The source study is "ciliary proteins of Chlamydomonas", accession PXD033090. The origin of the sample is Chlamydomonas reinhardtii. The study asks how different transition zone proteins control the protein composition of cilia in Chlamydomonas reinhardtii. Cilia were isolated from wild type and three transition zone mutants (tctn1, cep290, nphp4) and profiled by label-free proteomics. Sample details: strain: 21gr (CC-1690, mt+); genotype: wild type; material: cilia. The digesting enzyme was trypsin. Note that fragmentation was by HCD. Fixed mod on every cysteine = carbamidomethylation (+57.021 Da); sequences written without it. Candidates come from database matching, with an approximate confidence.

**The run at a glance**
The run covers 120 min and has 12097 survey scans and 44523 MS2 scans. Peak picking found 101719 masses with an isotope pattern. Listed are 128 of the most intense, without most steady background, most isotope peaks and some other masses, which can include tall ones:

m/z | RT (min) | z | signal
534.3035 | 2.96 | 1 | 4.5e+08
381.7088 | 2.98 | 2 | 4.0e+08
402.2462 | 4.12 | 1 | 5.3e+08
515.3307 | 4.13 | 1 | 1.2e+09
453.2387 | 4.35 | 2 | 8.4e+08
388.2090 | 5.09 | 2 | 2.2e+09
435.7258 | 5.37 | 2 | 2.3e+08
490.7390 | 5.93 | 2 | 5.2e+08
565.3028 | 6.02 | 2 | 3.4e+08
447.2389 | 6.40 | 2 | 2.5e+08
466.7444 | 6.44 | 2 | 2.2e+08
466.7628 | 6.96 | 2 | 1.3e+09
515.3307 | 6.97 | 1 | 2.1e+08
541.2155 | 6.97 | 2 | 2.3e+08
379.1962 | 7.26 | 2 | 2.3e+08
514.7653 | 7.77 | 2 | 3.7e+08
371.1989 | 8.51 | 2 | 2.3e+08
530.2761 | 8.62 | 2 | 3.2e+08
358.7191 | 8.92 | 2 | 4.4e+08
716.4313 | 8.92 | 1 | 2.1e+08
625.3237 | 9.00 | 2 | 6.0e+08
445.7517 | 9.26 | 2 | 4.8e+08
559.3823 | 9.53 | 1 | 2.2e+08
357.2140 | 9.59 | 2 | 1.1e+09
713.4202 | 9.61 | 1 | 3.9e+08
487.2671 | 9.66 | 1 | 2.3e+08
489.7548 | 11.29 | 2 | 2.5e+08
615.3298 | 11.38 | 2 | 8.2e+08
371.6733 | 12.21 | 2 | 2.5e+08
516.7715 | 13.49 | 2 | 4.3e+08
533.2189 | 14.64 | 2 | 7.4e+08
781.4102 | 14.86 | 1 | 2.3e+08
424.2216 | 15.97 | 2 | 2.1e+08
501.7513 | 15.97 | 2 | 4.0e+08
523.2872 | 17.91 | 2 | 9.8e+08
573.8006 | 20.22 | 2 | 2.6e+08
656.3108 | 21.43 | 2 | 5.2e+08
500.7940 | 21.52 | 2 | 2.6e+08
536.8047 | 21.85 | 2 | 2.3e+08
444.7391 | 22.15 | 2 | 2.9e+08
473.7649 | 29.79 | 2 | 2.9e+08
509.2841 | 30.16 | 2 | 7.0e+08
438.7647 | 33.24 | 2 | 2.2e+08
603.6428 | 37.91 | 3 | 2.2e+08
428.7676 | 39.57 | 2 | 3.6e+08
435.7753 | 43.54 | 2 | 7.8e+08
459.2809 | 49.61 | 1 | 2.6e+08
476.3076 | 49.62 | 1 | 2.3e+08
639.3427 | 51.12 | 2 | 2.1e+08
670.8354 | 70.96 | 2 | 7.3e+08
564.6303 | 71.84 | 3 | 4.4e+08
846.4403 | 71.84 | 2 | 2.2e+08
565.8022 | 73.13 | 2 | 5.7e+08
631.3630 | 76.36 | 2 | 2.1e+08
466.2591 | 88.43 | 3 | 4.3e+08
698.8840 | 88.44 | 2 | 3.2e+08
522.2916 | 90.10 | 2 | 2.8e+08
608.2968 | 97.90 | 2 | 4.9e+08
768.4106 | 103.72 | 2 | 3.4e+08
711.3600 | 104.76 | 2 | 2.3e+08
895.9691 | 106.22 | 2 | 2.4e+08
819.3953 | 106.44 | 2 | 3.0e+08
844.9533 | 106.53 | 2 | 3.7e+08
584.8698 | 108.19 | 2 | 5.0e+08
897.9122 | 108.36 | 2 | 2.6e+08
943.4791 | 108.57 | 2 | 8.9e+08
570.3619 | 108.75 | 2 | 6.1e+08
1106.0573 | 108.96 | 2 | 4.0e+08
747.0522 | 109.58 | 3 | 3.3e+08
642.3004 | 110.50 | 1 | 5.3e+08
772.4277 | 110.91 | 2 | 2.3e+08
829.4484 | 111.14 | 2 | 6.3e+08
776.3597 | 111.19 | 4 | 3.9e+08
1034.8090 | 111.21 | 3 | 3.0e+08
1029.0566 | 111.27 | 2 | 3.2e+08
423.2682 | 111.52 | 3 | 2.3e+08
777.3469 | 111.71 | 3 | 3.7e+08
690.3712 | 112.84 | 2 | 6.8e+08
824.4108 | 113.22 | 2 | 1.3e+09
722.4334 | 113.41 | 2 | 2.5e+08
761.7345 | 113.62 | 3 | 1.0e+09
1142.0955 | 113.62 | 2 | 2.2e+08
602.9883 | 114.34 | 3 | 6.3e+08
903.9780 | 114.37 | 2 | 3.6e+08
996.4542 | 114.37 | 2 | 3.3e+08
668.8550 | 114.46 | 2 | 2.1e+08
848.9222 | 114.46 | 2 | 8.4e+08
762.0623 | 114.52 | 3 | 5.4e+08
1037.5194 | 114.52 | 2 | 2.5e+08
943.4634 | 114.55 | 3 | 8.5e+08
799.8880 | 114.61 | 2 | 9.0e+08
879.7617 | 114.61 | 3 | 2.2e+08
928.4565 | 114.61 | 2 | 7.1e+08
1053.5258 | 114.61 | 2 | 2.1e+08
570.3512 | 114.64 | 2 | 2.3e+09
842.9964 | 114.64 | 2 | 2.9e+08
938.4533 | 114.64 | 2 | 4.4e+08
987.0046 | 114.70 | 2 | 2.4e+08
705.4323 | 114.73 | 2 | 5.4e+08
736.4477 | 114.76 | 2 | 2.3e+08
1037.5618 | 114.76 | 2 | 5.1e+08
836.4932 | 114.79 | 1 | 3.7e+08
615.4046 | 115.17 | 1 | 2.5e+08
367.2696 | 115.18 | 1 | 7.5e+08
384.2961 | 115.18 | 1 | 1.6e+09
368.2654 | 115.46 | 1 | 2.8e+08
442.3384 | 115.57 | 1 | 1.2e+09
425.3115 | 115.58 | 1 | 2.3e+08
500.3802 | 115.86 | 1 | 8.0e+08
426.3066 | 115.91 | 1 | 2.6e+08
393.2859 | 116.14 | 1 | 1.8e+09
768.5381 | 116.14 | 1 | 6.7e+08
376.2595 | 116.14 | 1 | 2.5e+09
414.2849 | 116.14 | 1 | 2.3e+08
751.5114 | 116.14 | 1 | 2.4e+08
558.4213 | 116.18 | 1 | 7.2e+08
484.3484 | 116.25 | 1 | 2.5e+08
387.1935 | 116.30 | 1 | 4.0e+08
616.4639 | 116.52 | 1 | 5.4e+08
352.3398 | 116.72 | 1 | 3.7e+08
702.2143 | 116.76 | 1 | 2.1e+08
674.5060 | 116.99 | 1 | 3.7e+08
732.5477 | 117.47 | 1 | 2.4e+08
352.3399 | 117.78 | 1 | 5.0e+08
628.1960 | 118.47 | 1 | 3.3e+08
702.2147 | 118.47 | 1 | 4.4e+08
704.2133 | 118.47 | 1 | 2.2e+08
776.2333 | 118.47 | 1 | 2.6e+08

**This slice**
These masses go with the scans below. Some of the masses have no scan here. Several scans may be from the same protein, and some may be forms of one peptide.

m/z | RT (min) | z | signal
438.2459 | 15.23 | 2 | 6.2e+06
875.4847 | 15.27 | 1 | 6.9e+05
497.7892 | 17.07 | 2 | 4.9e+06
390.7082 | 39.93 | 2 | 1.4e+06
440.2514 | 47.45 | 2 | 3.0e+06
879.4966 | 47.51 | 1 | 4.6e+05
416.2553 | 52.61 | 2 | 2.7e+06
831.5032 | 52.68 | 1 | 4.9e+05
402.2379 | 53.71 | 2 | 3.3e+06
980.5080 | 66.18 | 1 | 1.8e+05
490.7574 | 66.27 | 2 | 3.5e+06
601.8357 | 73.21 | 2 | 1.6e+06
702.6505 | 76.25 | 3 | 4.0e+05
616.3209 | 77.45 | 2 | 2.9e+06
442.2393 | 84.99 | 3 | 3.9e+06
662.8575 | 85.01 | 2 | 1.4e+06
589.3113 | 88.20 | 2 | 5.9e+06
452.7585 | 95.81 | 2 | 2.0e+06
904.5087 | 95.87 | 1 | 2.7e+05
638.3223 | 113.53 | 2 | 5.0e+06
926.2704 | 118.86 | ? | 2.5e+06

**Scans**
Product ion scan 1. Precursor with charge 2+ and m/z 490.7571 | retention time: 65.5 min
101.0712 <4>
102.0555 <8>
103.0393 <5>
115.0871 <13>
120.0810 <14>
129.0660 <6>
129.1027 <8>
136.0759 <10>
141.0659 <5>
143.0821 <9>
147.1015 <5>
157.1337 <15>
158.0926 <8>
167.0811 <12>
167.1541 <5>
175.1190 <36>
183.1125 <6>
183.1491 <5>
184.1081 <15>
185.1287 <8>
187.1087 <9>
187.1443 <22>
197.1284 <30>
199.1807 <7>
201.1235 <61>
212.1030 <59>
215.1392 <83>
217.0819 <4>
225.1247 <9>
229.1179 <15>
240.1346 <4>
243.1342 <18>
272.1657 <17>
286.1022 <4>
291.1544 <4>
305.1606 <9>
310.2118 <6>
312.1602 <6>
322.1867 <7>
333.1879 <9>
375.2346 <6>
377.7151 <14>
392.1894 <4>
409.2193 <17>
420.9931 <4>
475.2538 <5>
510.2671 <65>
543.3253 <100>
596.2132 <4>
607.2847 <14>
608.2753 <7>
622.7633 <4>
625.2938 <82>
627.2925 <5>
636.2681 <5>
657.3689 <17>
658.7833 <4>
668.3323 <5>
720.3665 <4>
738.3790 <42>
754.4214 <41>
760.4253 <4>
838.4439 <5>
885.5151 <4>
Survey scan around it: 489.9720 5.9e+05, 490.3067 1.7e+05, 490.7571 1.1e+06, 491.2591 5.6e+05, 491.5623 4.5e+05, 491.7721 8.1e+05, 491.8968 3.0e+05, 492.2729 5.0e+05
Assignments: 175.1190 y1+; 322.1867 y2+; 409.2193 y3+; 510.2671 y4+; 625.2938 y5+; 738.3790 y6+; 243.1342 b2+; 158.0926 y1-NH3+; 305.1606 y2-NH3+; 392.1894 y3-NH3+; 607.2847 y5-H2O+; 720.3665 y6-H2O+; 225.1247 b2-H2O+; 102.0555 a1+; 215.1392 a2+; 201.1235 int. ID-CO; 217.0819 int. DT; 229.1179 int. ID; 120.0810 imm(F)
Possible identities:
1. ELIDTSFR (prob. 99%)

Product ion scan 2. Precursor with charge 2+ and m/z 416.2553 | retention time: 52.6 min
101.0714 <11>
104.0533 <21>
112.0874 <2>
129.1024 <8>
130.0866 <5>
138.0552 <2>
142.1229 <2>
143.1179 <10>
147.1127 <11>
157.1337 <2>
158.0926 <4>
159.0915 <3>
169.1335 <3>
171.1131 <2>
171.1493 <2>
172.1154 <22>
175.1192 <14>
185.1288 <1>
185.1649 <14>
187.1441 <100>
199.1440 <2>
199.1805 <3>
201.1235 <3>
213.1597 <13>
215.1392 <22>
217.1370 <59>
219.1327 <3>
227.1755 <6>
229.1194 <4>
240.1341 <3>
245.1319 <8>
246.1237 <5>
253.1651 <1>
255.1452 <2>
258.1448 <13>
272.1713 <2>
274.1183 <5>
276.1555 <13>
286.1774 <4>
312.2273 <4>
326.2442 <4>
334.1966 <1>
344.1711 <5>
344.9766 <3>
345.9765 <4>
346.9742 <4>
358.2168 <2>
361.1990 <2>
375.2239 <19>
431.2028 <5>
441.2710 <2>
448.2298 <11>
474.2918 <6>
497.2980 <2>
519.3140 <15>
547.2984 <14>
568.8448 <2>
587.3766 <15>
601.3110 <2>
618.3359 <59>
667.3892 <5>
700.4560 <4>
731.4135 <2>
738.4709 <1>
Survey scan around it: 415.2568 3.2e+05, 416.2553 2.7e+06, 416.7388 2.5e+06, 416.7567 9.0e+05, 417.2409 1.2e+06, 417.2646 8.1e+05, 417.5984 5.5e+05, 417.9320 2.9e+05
Assignments: 147.1127 y1+; 276.1555 y2+; 375.2239 y3+; 474.2918 y4+; 587.3766 y5+; 700.4560 y6+; 245.1319 b2+; 358.2168 b3+; 129.1024 y1-H2O+; 130.0866 y1-NH3+; 258.1448 y2-H2O+; 667.3892 b6-H2O+; 217.1370 a2+; 312.2273 int. LVV; 326.2442 int. ILV; 441.2710 int. LVVE; 104.0533 imm(M)
Possible identities:
1. MILVVEK (prob. 99%)
Probable second peptide in the scan: TLAVSWR, charge 2, m/z 416.74; its peaks: 175.1192 y1+; 215.1392 b2+; 286.1774 b3+; 361.1990 y2+; 448.2298 y3+; 547.2984 y4+; 618.3359 y5+

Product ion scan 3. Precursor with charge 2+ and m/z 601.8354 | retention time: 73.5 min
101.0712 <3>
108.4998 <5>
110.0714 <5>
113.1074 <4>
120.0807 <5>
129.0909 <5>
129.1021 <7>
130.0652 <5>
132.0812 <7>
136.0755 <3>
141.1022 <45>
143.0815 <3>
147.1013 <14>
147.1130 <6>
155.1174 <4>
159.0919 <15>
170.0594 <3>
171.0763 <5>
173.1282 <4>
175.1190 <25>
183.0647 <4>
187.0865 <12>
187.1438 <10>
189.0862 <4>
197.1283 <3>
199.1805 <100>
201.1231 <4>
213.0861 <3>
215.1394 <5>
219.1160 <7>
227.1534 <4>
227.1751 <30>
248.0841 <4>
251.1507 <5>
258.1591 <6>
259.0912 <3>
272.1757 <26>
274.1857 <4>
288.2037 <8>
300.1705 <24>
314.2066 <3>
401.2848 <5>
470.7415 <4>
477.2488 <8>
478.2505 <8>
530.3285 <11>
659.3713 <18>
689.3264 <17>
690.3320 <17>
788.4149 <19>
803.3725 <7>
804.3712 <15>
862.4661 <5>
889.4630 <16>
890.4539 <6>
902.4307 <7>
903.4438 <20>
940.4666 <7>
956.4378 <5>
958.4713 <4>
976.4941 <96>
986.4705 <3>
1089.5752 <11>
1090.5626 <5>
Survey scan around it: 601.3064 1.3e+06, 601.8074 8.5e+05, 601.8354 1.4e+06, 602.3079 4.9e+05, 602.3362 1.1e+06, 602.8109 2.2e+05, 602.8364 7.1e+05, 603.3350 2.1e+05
Assignments: 175.1190 y1+; 288.2037 y2+; 401.2848 y3+; 530.3285 y4+; 659.3713 y5+; 788.4149 y6+; 889.4630 y7+; 976.4941 y8+; 1089.5752 y9+; 227.1751 b2+; 314.2066 b3+; 199.1805 a2+; 171.0763 int. ST-H2O; 173.1282 int. LS-CO; 189.0862 int. ST; 201.1231 int. LS; 259.0912 int. EE
Possible identities:
1. LLSTEEEIIR (prob. 99%)

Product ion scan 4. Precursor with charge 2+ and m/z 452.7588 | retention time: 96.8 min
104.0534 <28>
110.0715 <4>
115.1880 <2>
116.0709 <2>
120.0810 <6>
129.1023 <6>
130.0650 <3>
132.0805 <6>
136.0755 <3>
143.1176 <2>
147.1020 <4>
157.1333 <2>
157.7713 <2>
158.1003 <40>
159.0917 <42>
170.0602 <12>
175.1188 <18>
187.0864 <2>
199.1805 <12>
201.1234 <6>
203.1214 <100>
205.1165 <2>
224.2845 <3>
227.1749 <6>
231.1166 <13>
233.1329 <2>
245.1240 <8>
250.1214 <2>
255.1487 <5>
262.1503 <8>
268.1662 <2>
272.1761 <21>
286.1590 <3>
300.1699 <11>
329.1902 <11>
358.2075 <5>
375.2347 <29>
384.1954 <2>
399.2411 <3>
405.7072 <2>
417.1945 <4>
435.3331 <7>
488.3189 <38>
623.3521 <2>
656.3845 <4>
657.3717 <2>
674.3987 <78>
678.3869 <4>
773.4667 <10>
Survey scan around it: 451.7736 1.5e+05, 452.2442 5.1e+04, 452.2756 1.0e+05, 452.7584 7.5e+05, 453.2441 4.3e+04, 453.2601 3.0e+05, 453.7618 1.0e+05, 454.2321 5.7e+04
Assignments: 175.1188 y1+; 262.1503 y2+; 375.2347 y3+; 488.3189 y4+; 674.3987 y5+; 773.4667 y6+; 231.1166 b2+; 417.1945 b3+; 245.1240 y2-NH3+; 358.2075 y3-NH3+; 656.3845 y5-H2O+; 657.3717 y5-NH3+; 329.1902 y5-NH3++; 203.1214 a2+; 199.1805 int. II-CO; 201.1234 int. IS; 227.1749 int. II; 272.1761 int. WI-CO; 300.1699 int. WI; 399.2411 int. VWI; 104.0534 imm(M); 159.0917 imm(W)
Possible identities:
1. MVWIISR (prob. 99%)

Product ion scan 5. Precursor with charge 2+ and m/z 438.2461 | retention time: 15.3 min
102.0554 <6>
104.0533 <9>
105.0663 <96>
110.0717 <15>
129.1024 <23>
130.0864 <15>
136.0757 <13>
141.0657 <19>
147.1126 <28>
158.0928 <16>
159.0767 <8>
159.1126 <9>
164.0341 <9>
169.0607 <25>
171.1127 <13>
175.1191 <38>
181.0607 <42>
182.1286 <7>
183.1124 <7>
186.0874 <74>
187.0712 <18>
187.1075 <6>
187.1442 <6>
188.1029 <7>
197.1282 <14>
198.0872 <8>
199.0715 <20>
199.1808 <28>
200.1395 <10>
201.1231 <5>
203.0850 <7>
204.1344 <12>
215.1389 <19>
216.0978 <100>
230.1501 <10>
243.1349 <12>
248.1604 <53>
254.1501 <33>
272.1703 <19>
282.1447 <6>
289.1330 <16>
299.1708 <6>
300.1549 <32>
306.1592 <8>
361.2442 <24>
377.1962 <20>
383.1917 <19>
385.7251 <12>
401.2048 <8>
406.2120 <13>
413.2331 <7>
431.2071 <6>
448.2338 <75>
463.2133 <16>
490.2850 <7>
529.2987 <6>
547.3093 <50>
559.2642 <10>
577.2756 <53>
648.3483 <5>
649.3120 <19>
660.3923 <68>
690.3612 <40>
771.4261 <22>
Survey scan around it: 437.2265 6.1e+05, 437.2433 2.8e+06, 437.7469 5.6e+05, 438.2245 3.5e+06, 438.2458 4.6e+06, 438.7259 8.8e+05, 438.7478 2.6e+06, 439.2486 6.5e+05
Assignments: 147.1126 y1+; 248.1604 y2+; 361.2442 y3+; 490.2850 y4+; 547.3093 y5+; 660.3923 y6+; 216.0978 b2+; 129.1024 y1-H2O+; 130.0864 y1-NH3+; 230.1501 y2-H2O+; 529.2987 y5-H2O+; 771.4261 y7-NH3+; 385.7251 y7-H2O++; 198.0872 b2-H2O+; 199.0715 b2-NH3+; 188.1029 a2+; 282.1447 int. LGE-H2O; 300.1549 int. LGE; 401.2048 int. GELT; 102.0554 imm(E)
Possible identities:
1. SQLGELTK (prob. 99%)
Probable second peptide in the scan: ANLEAAMR, charge 2, m/z 438.22; its peaks: 175.1191 y1+; 186.0874 b2+; 299.1708 b3+; 306.1592 y2+; 377.1962 y3+; 448.2338 y4+; 577.2756 y5+; 690.3612 y6+

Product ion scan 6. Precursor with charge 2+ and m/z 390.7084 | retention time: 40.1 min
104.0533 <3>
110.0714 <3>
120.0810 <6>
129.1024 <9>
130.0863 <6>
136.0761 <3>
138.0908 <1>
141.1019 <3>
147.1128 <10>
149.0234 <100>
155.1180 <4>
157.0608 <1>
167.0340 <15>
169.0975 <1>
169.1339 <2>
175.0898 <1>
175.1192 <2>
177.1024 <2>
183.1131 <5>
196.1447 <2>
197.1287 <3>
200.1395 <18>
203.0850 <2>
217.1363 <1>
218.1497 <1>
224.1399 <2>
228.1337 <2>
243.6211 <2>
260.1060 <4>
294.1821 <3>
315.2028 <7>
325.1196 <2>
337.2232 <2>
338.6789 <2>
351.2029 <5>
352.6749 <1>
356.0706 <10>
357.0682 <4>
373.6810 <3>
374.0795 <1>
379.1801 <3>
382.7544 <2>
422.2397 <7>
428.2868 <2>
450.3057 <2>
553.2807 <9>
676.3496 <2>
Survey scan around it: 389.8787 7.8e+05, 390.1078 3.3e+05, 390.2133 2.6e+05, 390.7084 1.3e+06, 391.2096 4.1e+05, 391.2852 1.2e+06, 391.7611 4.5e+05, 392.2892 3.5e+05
Assignments: 147.1128 y1+; 294.1821 y2+; 351.2029 y3+; 422.2397 y4+; 553.2807 y5+; 228.1337 b2+; 129.1024 y1-H2O+; 130.0863 y1-NH3+; 200.1395 a2+; 260.1060 int. MAG; 104.0533 imm(M); 120.0810 imm(F)
Possible identities:
1. NLMAGFK (prob. 99%)

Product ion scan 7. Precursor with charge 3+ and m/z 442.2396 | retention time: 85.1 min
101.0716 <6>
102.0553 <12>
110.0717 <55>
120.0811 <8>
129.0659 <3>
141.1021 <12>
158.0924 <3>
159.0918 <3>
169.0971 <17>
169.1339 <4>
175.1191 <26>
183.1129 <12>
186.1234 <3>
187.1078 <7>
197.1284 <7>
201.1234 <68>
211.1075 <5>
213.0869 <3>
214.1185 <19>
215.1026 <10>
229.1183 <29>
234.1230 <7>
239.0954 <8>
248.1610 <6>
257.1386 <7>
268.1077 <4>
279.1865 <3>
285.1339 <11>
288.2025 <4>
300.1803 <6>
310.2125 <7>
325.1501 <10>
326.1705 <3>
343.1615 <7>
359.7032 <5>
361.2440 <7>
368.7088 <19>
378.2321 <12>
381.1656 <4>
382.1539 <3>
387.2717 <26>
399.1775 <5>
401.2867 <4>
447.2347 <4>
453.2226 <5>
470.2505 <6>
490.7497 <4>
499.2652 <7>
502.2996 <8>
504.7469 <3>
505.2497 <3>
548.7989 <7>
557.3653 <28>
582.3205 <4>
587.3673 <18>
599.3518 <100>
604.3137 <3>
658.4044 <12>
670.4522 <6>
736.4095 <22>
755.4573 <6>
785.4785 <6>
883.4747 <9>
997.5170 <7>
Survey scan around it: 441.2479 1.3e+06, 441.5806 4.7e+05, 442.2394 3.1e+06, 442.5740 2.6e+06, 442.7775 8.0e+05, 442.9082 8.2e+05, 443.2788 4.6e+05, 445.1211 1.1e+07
Assignments: 175.1191 y1+; 387.2717 y3+; 502.2996 y4+; 599.3518 y5+; 300.1803 y5++; 736.4095 y6+; 368.7088 y6++; 883.4747 y7+; 997.5170 y8+; 499.2652 y8++; 548.7989 y9++; 229.1183 b2+; 158.0924 y1-NH3+; 582.3205 y5-NH3+; 359.7032 y6-H2O++; 490.7497 y8-NH3++; 604.3137 y10-H2O++; 211.1075 b2-H2O+; 201.1234 a2+; 186.1234 int. VN-CO; 213.0869 int. PD; 214.1185 int. VN; 257.1386 int. FH-CO; 285.1339 int. FH; 325.1501 int. EVN-H2O; 326.1705 int. PDL; 343.1615 int. EVN; 399.1775 int. NFH; 102.0553 imm(E); 110.0717 imm(H); 120.0811 imm(F)
Possible identities:
1. VEVNFHPDLVR (prob. 99%)

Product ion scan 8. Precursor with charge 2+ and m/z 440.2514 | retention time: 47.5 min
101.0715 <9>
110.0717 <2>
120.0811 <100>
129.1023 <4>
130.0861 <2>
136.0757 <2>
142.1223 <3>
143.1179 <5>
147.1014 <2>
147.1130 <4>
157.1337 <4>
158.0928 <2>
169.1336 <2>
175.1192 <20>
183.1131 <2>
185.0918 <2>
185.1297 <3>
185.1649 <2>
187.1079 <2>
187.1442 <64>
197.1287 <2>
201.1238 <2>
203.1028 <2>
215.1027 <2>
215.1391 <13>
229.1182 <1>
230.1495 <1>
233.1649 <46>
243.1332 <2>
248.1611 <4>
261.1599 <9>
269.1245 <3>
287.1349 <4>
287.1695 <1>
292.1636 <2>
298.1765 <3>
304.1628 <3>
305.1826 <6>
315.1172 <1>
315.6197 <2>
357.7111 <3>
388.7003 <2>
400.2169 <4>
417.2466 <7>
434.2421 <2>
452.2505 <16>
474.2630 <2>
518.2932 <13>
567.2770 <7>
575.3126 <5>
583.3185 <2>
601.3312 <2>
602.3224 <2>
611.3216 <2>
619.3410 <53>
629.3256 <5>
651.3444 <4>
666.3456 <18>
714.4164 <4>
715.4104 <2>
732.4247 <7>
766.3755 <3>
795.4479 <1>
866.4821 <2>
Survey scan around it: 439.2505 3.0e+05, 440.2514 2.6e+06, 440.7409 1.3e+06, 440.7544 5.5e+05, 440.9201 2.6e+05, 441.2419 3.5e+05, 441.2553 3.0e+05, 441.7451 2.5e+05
Assignments: 175.1192 y1+; 304.1628 y2+; 417.2466 y3+; 518.2932 y4+; 619.3410 y5+; 732.4247 y6+; 261.1599 b2+; 158.0928 y1-NH3+; 287.1349 y2-NH3+; 400.2169 y3-NH3+; 601.3312 y5-H2O+; 714.4164 y6-H2O+; 357.7111 y6-H2O++; 233.1649 a2+; 185.0918 int. TT-H2O; 187.1442 int. LT-CO; 197.1287 int. LT-H2O; 203.1028 int. TT; 215.1391 int. LT; 243.1332 int. LE; 120.0811 imm(F)
Possible identities:
1. FLTTLER (prob. 99%)

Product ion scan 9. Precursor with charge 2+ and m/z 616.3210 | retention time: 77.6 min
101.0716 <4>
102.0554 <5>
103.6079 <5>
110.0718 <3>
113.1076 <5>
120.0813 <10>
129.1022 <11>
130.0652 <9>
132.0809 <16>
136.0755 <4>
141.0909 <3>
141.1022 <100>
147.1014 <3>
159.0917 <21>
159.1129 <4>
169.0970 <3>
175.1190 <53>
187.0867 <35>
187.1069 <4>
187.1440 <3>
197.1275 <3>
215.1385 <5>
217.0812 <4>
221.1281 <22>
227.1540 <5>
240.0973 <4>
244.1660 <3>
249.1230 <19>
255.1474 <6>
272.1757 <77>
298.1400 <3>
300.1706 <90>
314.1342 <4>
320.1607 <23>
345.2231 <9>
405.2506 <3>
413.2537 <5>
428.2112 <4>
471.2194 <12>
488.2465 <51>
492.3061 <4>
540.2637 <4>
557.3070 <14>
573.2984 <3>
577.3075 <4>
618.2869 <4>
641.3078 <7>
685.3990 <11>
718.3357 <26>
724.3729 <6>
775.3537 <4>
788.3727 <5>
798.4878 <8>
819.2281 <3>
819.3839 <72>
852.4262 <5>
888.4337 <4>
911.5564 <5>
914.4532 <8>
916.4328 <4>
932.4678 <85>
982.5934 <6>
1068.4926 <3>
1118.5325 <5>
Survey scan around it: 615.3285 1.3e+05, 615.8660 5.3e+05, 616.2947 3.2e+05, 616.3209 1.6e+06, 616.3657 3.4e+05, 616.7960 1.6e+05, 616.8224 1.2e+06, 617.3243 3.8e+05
Assignments: 175.1190 y1+; 488.2465 y4+; 718.3357 y6+; 819.3839 y7+; 932.4678 y8+; 300.1706 b2+; 413.2537 b3+; 471.2194 y4-NH3+; 914.4532 y8-H2O+; 272.1757 a2+; 187.1440 int. LT-CO; 197.1275 int. LT-H2O; 215.1385 int. LT; 217.0812 int. TD; 314.1342 int. PTD; 102.0554 imm(E); 159.0917 imm(W)
Possible identities:
1. LWLTTEPTDR (prob. 99%)

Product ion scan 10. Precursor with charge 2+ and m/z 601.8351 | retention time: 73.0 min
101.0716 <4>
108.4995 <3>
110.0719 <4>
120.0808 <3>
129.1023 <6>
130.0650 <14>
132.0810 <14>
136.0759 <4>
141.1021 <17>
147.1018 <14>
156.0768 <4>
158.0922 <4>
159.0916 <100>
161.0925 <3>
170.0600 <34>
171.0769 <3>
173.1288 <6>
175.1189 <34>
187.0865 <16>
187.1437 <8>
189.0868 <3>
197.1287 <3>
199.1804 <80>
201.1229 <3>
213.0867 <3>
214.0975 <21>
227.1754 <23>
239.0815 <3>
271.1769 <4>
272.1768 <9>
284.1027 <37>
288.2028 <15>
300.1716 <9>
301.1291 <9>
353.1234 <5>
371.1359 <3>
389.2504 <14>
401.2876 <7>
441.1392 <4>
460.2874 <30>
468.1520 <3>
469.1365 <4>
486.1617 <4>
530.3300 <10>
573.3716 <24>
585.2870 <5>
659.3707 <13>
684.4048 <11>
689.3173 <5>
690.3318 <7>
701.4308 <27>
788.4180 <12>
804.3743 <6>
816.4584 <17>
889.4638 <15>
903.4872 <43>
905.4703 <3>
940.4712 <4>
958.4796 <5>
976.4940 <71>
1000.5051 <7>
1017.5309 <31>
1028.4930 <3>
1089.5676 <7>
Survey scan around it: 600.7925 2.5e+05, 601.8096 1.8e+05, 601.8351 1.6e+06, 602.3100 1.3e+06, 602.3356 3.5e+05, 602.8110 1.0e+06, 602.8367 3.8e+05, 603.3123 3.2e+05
Same precursor as scan 3. The peaks in common include scan 3's y1+, y2+, y3+, y4+, y5+, y6+, y7+ and y8+.
Assignments: 175.1189 y1+; 288.2028 y2+; 401.2876 y3+; 530.3300 y4+; 659.3707 y5+; 788.4180 y6+; 889.4638 y7+; 976.4940 y8+; 227.1754 b2+; 158.0922 y1-NH3+; 271.1769 y2-NH3+; 958.4796 y8-H2O+; 199.1804 a2+
Possible identities:
1. LLSTEEEIIR (prob. 99%)
Probable second peptide in the scan: WNSDQLATLR, charge 2, m/z 602.31; its peaks: 301.1291 b2+; 389.2504 y3+; 460.2874 y4+; 573.3716 y5+; 701.4308 y6+; 816.4584 y7+; 903.4872 y8+; 1017.5309 y9+

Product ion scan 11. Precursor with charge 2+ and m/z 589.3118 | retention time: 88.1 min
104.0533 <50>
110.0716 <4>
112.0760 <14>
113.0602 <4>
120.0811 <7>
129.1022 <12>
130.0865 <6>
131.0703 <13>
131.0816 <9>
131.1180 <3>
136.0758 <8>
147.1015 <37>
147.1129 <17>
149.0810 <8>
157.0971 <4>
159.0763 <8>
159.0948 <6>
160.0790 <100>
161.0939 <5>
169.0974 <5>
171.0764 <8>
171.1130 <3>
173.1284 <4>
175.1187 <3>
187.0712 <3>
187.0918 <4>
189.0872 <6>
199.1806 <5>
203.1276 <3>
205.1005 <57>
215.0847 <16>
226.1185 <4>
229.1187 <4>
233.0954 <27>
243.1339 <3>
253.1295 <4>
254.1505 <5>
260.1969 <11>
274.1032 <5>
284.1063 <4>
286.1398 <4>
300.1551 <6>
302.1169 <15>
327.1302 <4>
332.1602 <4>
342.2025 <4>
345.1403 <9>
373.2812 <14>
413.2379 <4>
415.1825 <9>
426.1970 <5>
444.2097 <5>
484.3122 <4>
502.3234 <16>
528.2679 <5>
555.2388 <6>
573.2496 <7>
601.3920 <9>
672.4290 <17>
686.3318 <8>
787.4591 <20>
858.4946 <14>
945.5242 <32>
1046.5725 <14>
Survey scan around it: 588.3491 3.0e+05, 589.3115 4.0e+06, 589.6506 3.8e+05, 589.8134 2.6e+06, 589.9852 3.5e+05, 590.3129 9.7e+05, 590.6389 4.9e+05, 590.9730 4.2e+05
Assignments: 147.1129 y1+; 260.1969 y2+; 373.2812 y3+; 502.3234 y4+; 601.3920 y5+; 672.4290 y6+; 787.4591 y7+; 858.4946 y8+; 945.5242 y9+; 1046.5725 y10+; 233.0954 b2+; 129.1022 y1-H2O+; 130.0865 y1-NH3+; 484.3122 y4-H2O+; 215.0847 b2-H2O+; 302.1169 b3-H2O+; 205.1005 a2+; 131.0816 int. SA-CO; 159.0763 int. SA; 161.0939 int. TS-CO; 171.0764 int. TS-H2O; 171.1130 int. AV; 187.0712 int. AD; 189.0872 int. TS; 229.1187 int. VE; 243.1339 int. EL; 274.1032 int. SAD; 286.1398 int. DAV; 300.1551 int. AVE; 342.2025 int. VEL; 345.1403 int. SADA; 413.2379 int. AVEL; 415.1825 int. DAVE; 104.0533 imm(M)
Possible identities:
1. MTSADAVELLK (prob. 99%)

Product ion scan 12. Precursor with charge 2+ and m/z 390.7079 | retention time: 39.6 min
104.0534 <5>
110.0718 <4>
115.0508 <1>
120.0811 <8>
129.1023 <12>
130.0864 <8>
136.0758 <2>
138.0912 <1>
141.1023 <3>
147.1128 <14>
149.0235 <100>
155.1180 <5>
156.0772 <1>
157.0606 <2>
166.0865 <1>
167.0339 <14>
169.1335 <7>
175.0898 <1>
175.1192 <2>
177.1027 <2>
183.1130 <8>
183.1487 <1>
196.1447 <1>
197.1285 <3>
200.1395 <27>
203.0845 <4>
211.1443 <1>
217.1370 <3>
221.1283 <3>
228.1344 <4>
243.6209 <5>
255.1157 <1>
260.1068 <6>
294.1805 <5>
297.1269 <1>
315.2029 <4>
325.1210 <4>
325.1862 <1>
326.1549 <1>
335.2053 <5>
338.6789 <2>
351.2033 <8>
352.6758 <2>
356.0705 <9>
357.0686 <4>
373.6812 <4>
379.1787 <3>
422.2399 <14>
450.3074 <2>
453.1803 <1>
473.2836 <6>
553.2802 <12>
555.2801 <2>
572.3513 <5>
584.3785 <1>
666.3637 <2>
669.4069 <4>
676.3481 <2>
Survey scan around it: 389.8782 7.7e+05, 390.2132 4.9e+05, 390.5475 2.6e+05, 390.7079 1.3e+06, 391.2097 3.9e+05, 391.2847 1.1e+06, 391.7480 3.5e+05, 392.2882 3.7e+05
Same precursor as scan 6. The peaks in common include that scan's b2+, y1+, y2+, y3+, y4+ and y5+.
Assignments: 147.1128 y1+; 294.1805 y2+; 351.2033 y3+; 422.2399 y4+; 553.2802 y5+; 666.3637 y6+; 228.1344 b2+; 129.1023 y1-H2O+; 130.0864 y1-NH3+; 200.1395 a2+; 260.1068 int. MAG; 104.0534 imm(M); 120.0811 imm(F)
Possible identities:
1. NLMAGFK (prob. 99%)

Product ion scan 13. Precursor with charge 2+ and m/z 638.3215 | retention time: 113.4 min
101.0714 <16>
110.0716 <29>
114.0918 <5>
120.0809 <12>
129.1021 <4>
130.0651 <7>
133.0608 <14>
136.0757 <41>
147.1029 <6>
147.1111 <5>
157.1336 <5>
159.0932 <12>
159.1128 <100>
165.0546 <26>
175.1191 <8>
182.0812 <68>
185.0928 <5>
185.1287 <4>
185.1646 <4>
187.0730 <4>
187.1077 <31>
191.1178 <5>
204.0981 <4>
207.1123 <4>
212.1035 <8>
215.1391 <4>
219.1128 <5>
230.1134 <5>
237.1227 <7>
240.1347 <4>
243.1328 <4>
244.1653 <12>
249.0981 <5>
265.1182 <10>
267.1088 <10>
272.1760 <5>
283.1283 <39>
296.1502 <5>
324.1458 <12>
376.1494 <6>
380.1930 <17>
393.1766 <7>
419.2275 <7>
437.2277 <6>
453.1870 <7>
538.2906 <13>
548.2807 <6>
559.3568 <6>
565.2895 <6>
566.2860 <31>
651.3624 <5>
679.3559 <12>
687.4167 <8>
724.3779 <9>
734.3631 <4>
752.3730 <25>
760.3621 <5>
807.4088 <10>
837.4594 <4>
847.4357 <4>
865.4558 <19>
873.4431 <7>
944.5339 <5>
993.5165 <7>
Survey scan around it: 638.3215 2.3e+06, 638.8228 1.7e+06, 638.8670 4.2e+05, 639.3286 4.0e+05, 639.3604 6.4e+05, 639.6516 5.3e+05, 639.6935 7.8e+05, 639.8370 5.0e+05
Assignments: 182.0812 y1+; 283.1283 y2+; 187.1077 b2+; 752.3730 b6+; 865.4558 b7+; 993.5165 b8+; 265.1182 y2-H2O+; 393.1766 y3-H2O+; 548.2807 b5-H2O+; 734.3631 b6-H2O+; 159.1128 a2+; 724.3779 a6+; 837.4594 a7+; 212.1035 int. QT-H2O; 215.1391 int. LE-CO; 230.1134 int. QT; 243.1328 int. LE; 249.0981 int. EH-H2O; 267.1088 int. EH; 296.1502 int. HW-CO; 324.1458 int. HW; 380.1930 int. LEH; 437.2277 int. HWL; 453.1870 int. EHW; 565.2895 int. HWLQ; 101.0714 imm(Q); 110.0716 imm(H); 136.0757 imm(Y); 159.0932 imm(W)
Possible identities:
1. SVLEHWLQTY (prob. 99%)

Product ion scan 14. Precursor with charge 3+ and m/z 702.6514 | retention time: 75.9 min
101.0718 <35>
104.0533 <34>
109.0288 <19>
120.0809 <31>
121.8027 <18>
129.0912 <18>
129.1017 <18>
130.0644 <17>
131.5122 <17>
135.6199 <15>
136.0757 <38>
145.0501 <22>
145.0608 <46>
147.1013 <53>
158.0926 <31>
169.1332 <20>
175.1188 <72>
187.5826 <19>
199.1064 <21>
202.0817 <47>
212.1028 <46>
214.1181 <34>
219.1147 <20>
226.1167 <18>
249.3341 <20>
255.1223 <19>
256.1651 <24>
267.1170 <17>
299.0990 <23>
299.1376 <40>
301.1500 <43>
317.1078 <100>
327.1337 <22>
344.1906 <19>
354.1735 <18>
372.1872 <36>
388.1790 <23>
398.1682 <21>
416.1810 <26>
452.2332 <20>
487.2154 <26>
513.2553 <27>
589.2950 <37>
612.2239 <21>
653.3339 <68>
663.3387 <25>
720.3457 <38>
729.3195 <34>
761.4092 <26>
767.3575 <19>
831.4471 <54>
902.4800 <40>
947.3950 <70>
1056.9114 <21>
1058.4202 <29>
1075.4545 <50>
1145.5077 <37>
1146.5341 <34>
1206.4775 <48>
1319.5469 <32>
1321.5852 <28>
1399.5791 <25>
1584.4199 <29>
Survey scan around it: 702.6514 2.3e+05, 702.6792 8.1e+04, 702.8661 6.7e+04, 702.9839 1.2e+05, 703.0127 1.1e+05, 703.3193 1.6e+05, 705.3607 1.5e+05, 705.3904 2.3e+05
Assignments: 175.1188 y1+; 513.2553 y4+; 729.3195 y6+; 947.3950 y8+; 1075.4545 y9+; 1206.4775 y10+; 145.0608 b2+; 202.0817 b3+; 317.1078 b4+; 416.1810 b5+; 487.2154 b6+; 158.0926 y1-NH3+; 1058.4202 y9-NH3+; 299.0990 b4-H2O+; 398.1682 b5-H2O+; 388.1790 a5+; 214.1181 int. GGV; 301.1500 int. SGGV; 101.0718 imm(Q); 104.0533 imm(M)
Possible identities:
1. SGGDVASGGVLMQSMTDNSHR (prob. 99%)

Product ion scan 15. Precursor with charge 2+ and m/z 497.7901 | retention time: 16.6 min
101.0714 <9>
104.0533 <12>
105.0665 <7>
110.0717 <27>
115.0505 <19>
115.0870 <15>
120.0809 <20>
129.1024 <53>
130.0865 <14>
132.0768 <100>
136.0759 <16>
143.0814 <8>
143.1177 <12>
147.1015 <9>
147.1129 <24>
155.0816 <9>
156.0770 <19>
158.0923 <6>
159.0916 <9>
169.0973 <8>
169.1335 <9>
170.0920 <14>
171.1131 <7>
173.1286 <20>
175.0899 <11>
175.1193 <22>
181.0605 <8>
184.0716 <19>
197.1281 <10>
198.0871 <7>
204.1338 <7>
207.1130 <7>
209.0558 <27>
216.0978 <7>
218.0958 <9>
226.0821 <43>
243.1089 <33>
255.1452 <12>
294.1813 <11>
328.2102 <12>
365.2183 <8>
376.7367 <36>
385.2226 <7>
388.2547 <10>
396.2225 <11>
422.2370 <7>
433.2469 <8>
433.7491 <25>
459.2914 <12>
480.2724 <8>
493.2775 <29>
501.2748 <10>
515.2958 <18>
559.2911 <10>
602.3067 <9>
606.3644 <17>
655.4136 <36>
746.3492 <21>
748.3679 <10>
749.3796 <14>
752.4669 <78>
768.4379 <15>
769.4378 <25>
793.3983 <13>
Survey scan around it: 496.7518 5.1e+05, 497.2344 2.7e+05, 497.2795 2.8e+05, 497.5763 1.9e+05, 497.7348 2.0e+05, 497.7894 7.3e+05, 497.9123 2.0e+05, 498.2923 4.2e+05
Assignments: 147.1129 y1+; 388.2547 y4+; 459.2914 y5+; 655.4136 y7+; 328.2102 y7++; 752.4669 y8+; 376.7367 y8++; 243.1089 b2+; 129.1024 y1-H2O+; 130.0865 y1-NH3+; 226.0821 b2-NH3+; 294.1813 int. PPV; 365.2183 int. PPVA; 396.2225 int. PVAGA; 422.2370 int. QPPV; 493.2775 int. PPVAGA; 101.0714 imm(Q)
Possible identities:
1. NQPPVAGAIK (prob. 98%)

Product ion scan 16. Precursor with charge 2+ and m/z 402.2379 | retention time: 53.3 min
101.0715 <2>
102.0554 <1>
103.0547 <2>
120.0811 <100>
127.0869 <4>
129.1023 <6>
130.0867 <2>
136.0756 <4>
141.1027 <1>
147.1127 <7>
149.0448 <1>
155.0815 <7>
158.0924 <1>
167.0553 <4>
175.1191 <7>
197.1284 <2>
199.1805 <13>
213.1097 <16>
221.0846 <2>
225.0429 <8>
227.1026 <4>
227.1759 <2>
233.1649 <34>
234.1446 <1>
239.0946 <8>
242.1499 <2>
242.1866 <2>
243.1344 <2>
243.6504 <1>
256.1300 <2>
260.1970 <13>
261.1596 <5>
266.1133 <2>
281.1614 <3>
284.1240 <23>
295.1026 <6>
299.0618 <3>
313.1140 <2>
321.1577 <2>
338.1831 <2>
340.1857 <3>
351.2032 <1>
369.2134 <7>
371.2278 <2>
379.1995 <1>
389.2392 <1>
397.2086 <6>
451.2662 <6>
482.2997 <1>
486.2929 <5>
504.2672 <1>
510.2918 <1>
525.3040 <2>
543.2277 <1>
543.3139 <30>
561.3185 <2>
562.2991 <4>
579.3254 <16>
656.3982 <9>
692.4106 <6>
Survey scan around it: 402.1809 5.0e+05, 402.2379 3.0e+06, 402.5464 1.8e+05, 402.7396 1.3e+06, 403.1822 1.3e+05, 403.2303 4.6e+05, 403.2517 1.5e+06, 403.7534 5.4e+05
Assignments: 147.1127 y1+; 260.1970 y2+; 389.2392 y3+; 486.2929 y4+; 243.6504 y4++; 543.3139 y5+; 656.3982 y6+; 261.1596 b2+; 129.1023 y1-H2O+; 130.0867 y1-NH3+; 242.1866 y2-H2O+; 371.2278 y3-H2O+; 525.3040 y5-H2O+; 233.1649 a2+; 127.0869 int. GP-CO; 155.0815 int. GP; 227.1026 int. PE; 243.1344 int. EL; 266.1133 int. GPE-H2O; 284.1240 int. GPE; 340.1857 int. PEL; 397.2086 int. LGPE; 102.0554 imm(E); 120.0811 imm(F)
Possible identities:
1. FLGPELK (prob. 99%)

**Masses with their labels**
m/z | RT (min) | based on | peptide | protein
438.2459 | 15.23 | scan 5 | SQLGELTK | DHC1
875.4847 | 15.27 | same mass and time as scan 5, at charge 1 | SQLGELTK | DHC1
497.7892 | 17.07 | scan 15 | NQPPVAGAIK | DHC1
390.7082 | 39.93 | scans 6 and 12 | NLMAGFK | DHC1
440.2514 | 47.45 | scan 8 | FLTTLER | DHC1
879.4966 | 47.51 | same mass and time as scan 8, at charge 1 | FLTTLER | DHC1
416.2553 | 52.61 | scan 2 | MILVVEK | DHC1
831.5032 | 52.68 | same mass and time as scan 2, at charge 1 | MILVVEK | DHC1
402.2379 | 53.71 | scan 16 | FLGPELK | DHC1
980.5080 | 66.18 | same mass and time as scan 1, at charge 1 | ELIDTSFR | DHC1
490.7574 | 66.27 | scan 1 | ELIDTSFR | DHC1
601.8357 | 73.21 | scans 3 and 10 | LLSTEEEIIR | DHC1
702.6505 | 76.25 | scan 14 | SGGDVASGGVLMQSMTDNSHR | DHC1
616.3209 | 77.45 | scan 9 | LWLTTEPTDR | a variant or close relative of DHC1
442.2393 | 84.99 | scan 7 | VEVNFHPDLVR | DHC1
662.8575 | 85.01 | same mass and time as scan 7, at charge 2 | VEVNFHPDLVR | DHC1
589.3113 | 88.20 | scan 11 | MTSADAVELLK | DHC1
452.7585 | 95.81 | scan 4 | MVWIISR | DHC1
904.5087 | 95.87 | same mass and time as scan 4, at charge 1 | MVWIISR | DHC1
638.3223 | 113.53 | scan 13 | SVLEHWLQTY | DHC1
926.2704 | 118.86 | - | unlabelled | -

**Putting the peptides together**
- Scans 1, 2, 3, 4, 5, 6, 7, 8, 9, 10, 11, 12, 13, 14, 15 and 16: 14 peptides of Dynein-1-alpha heavy chain, flagellar inner arm I1 complex (DHC1, Q9SMH3) or of its close relatives.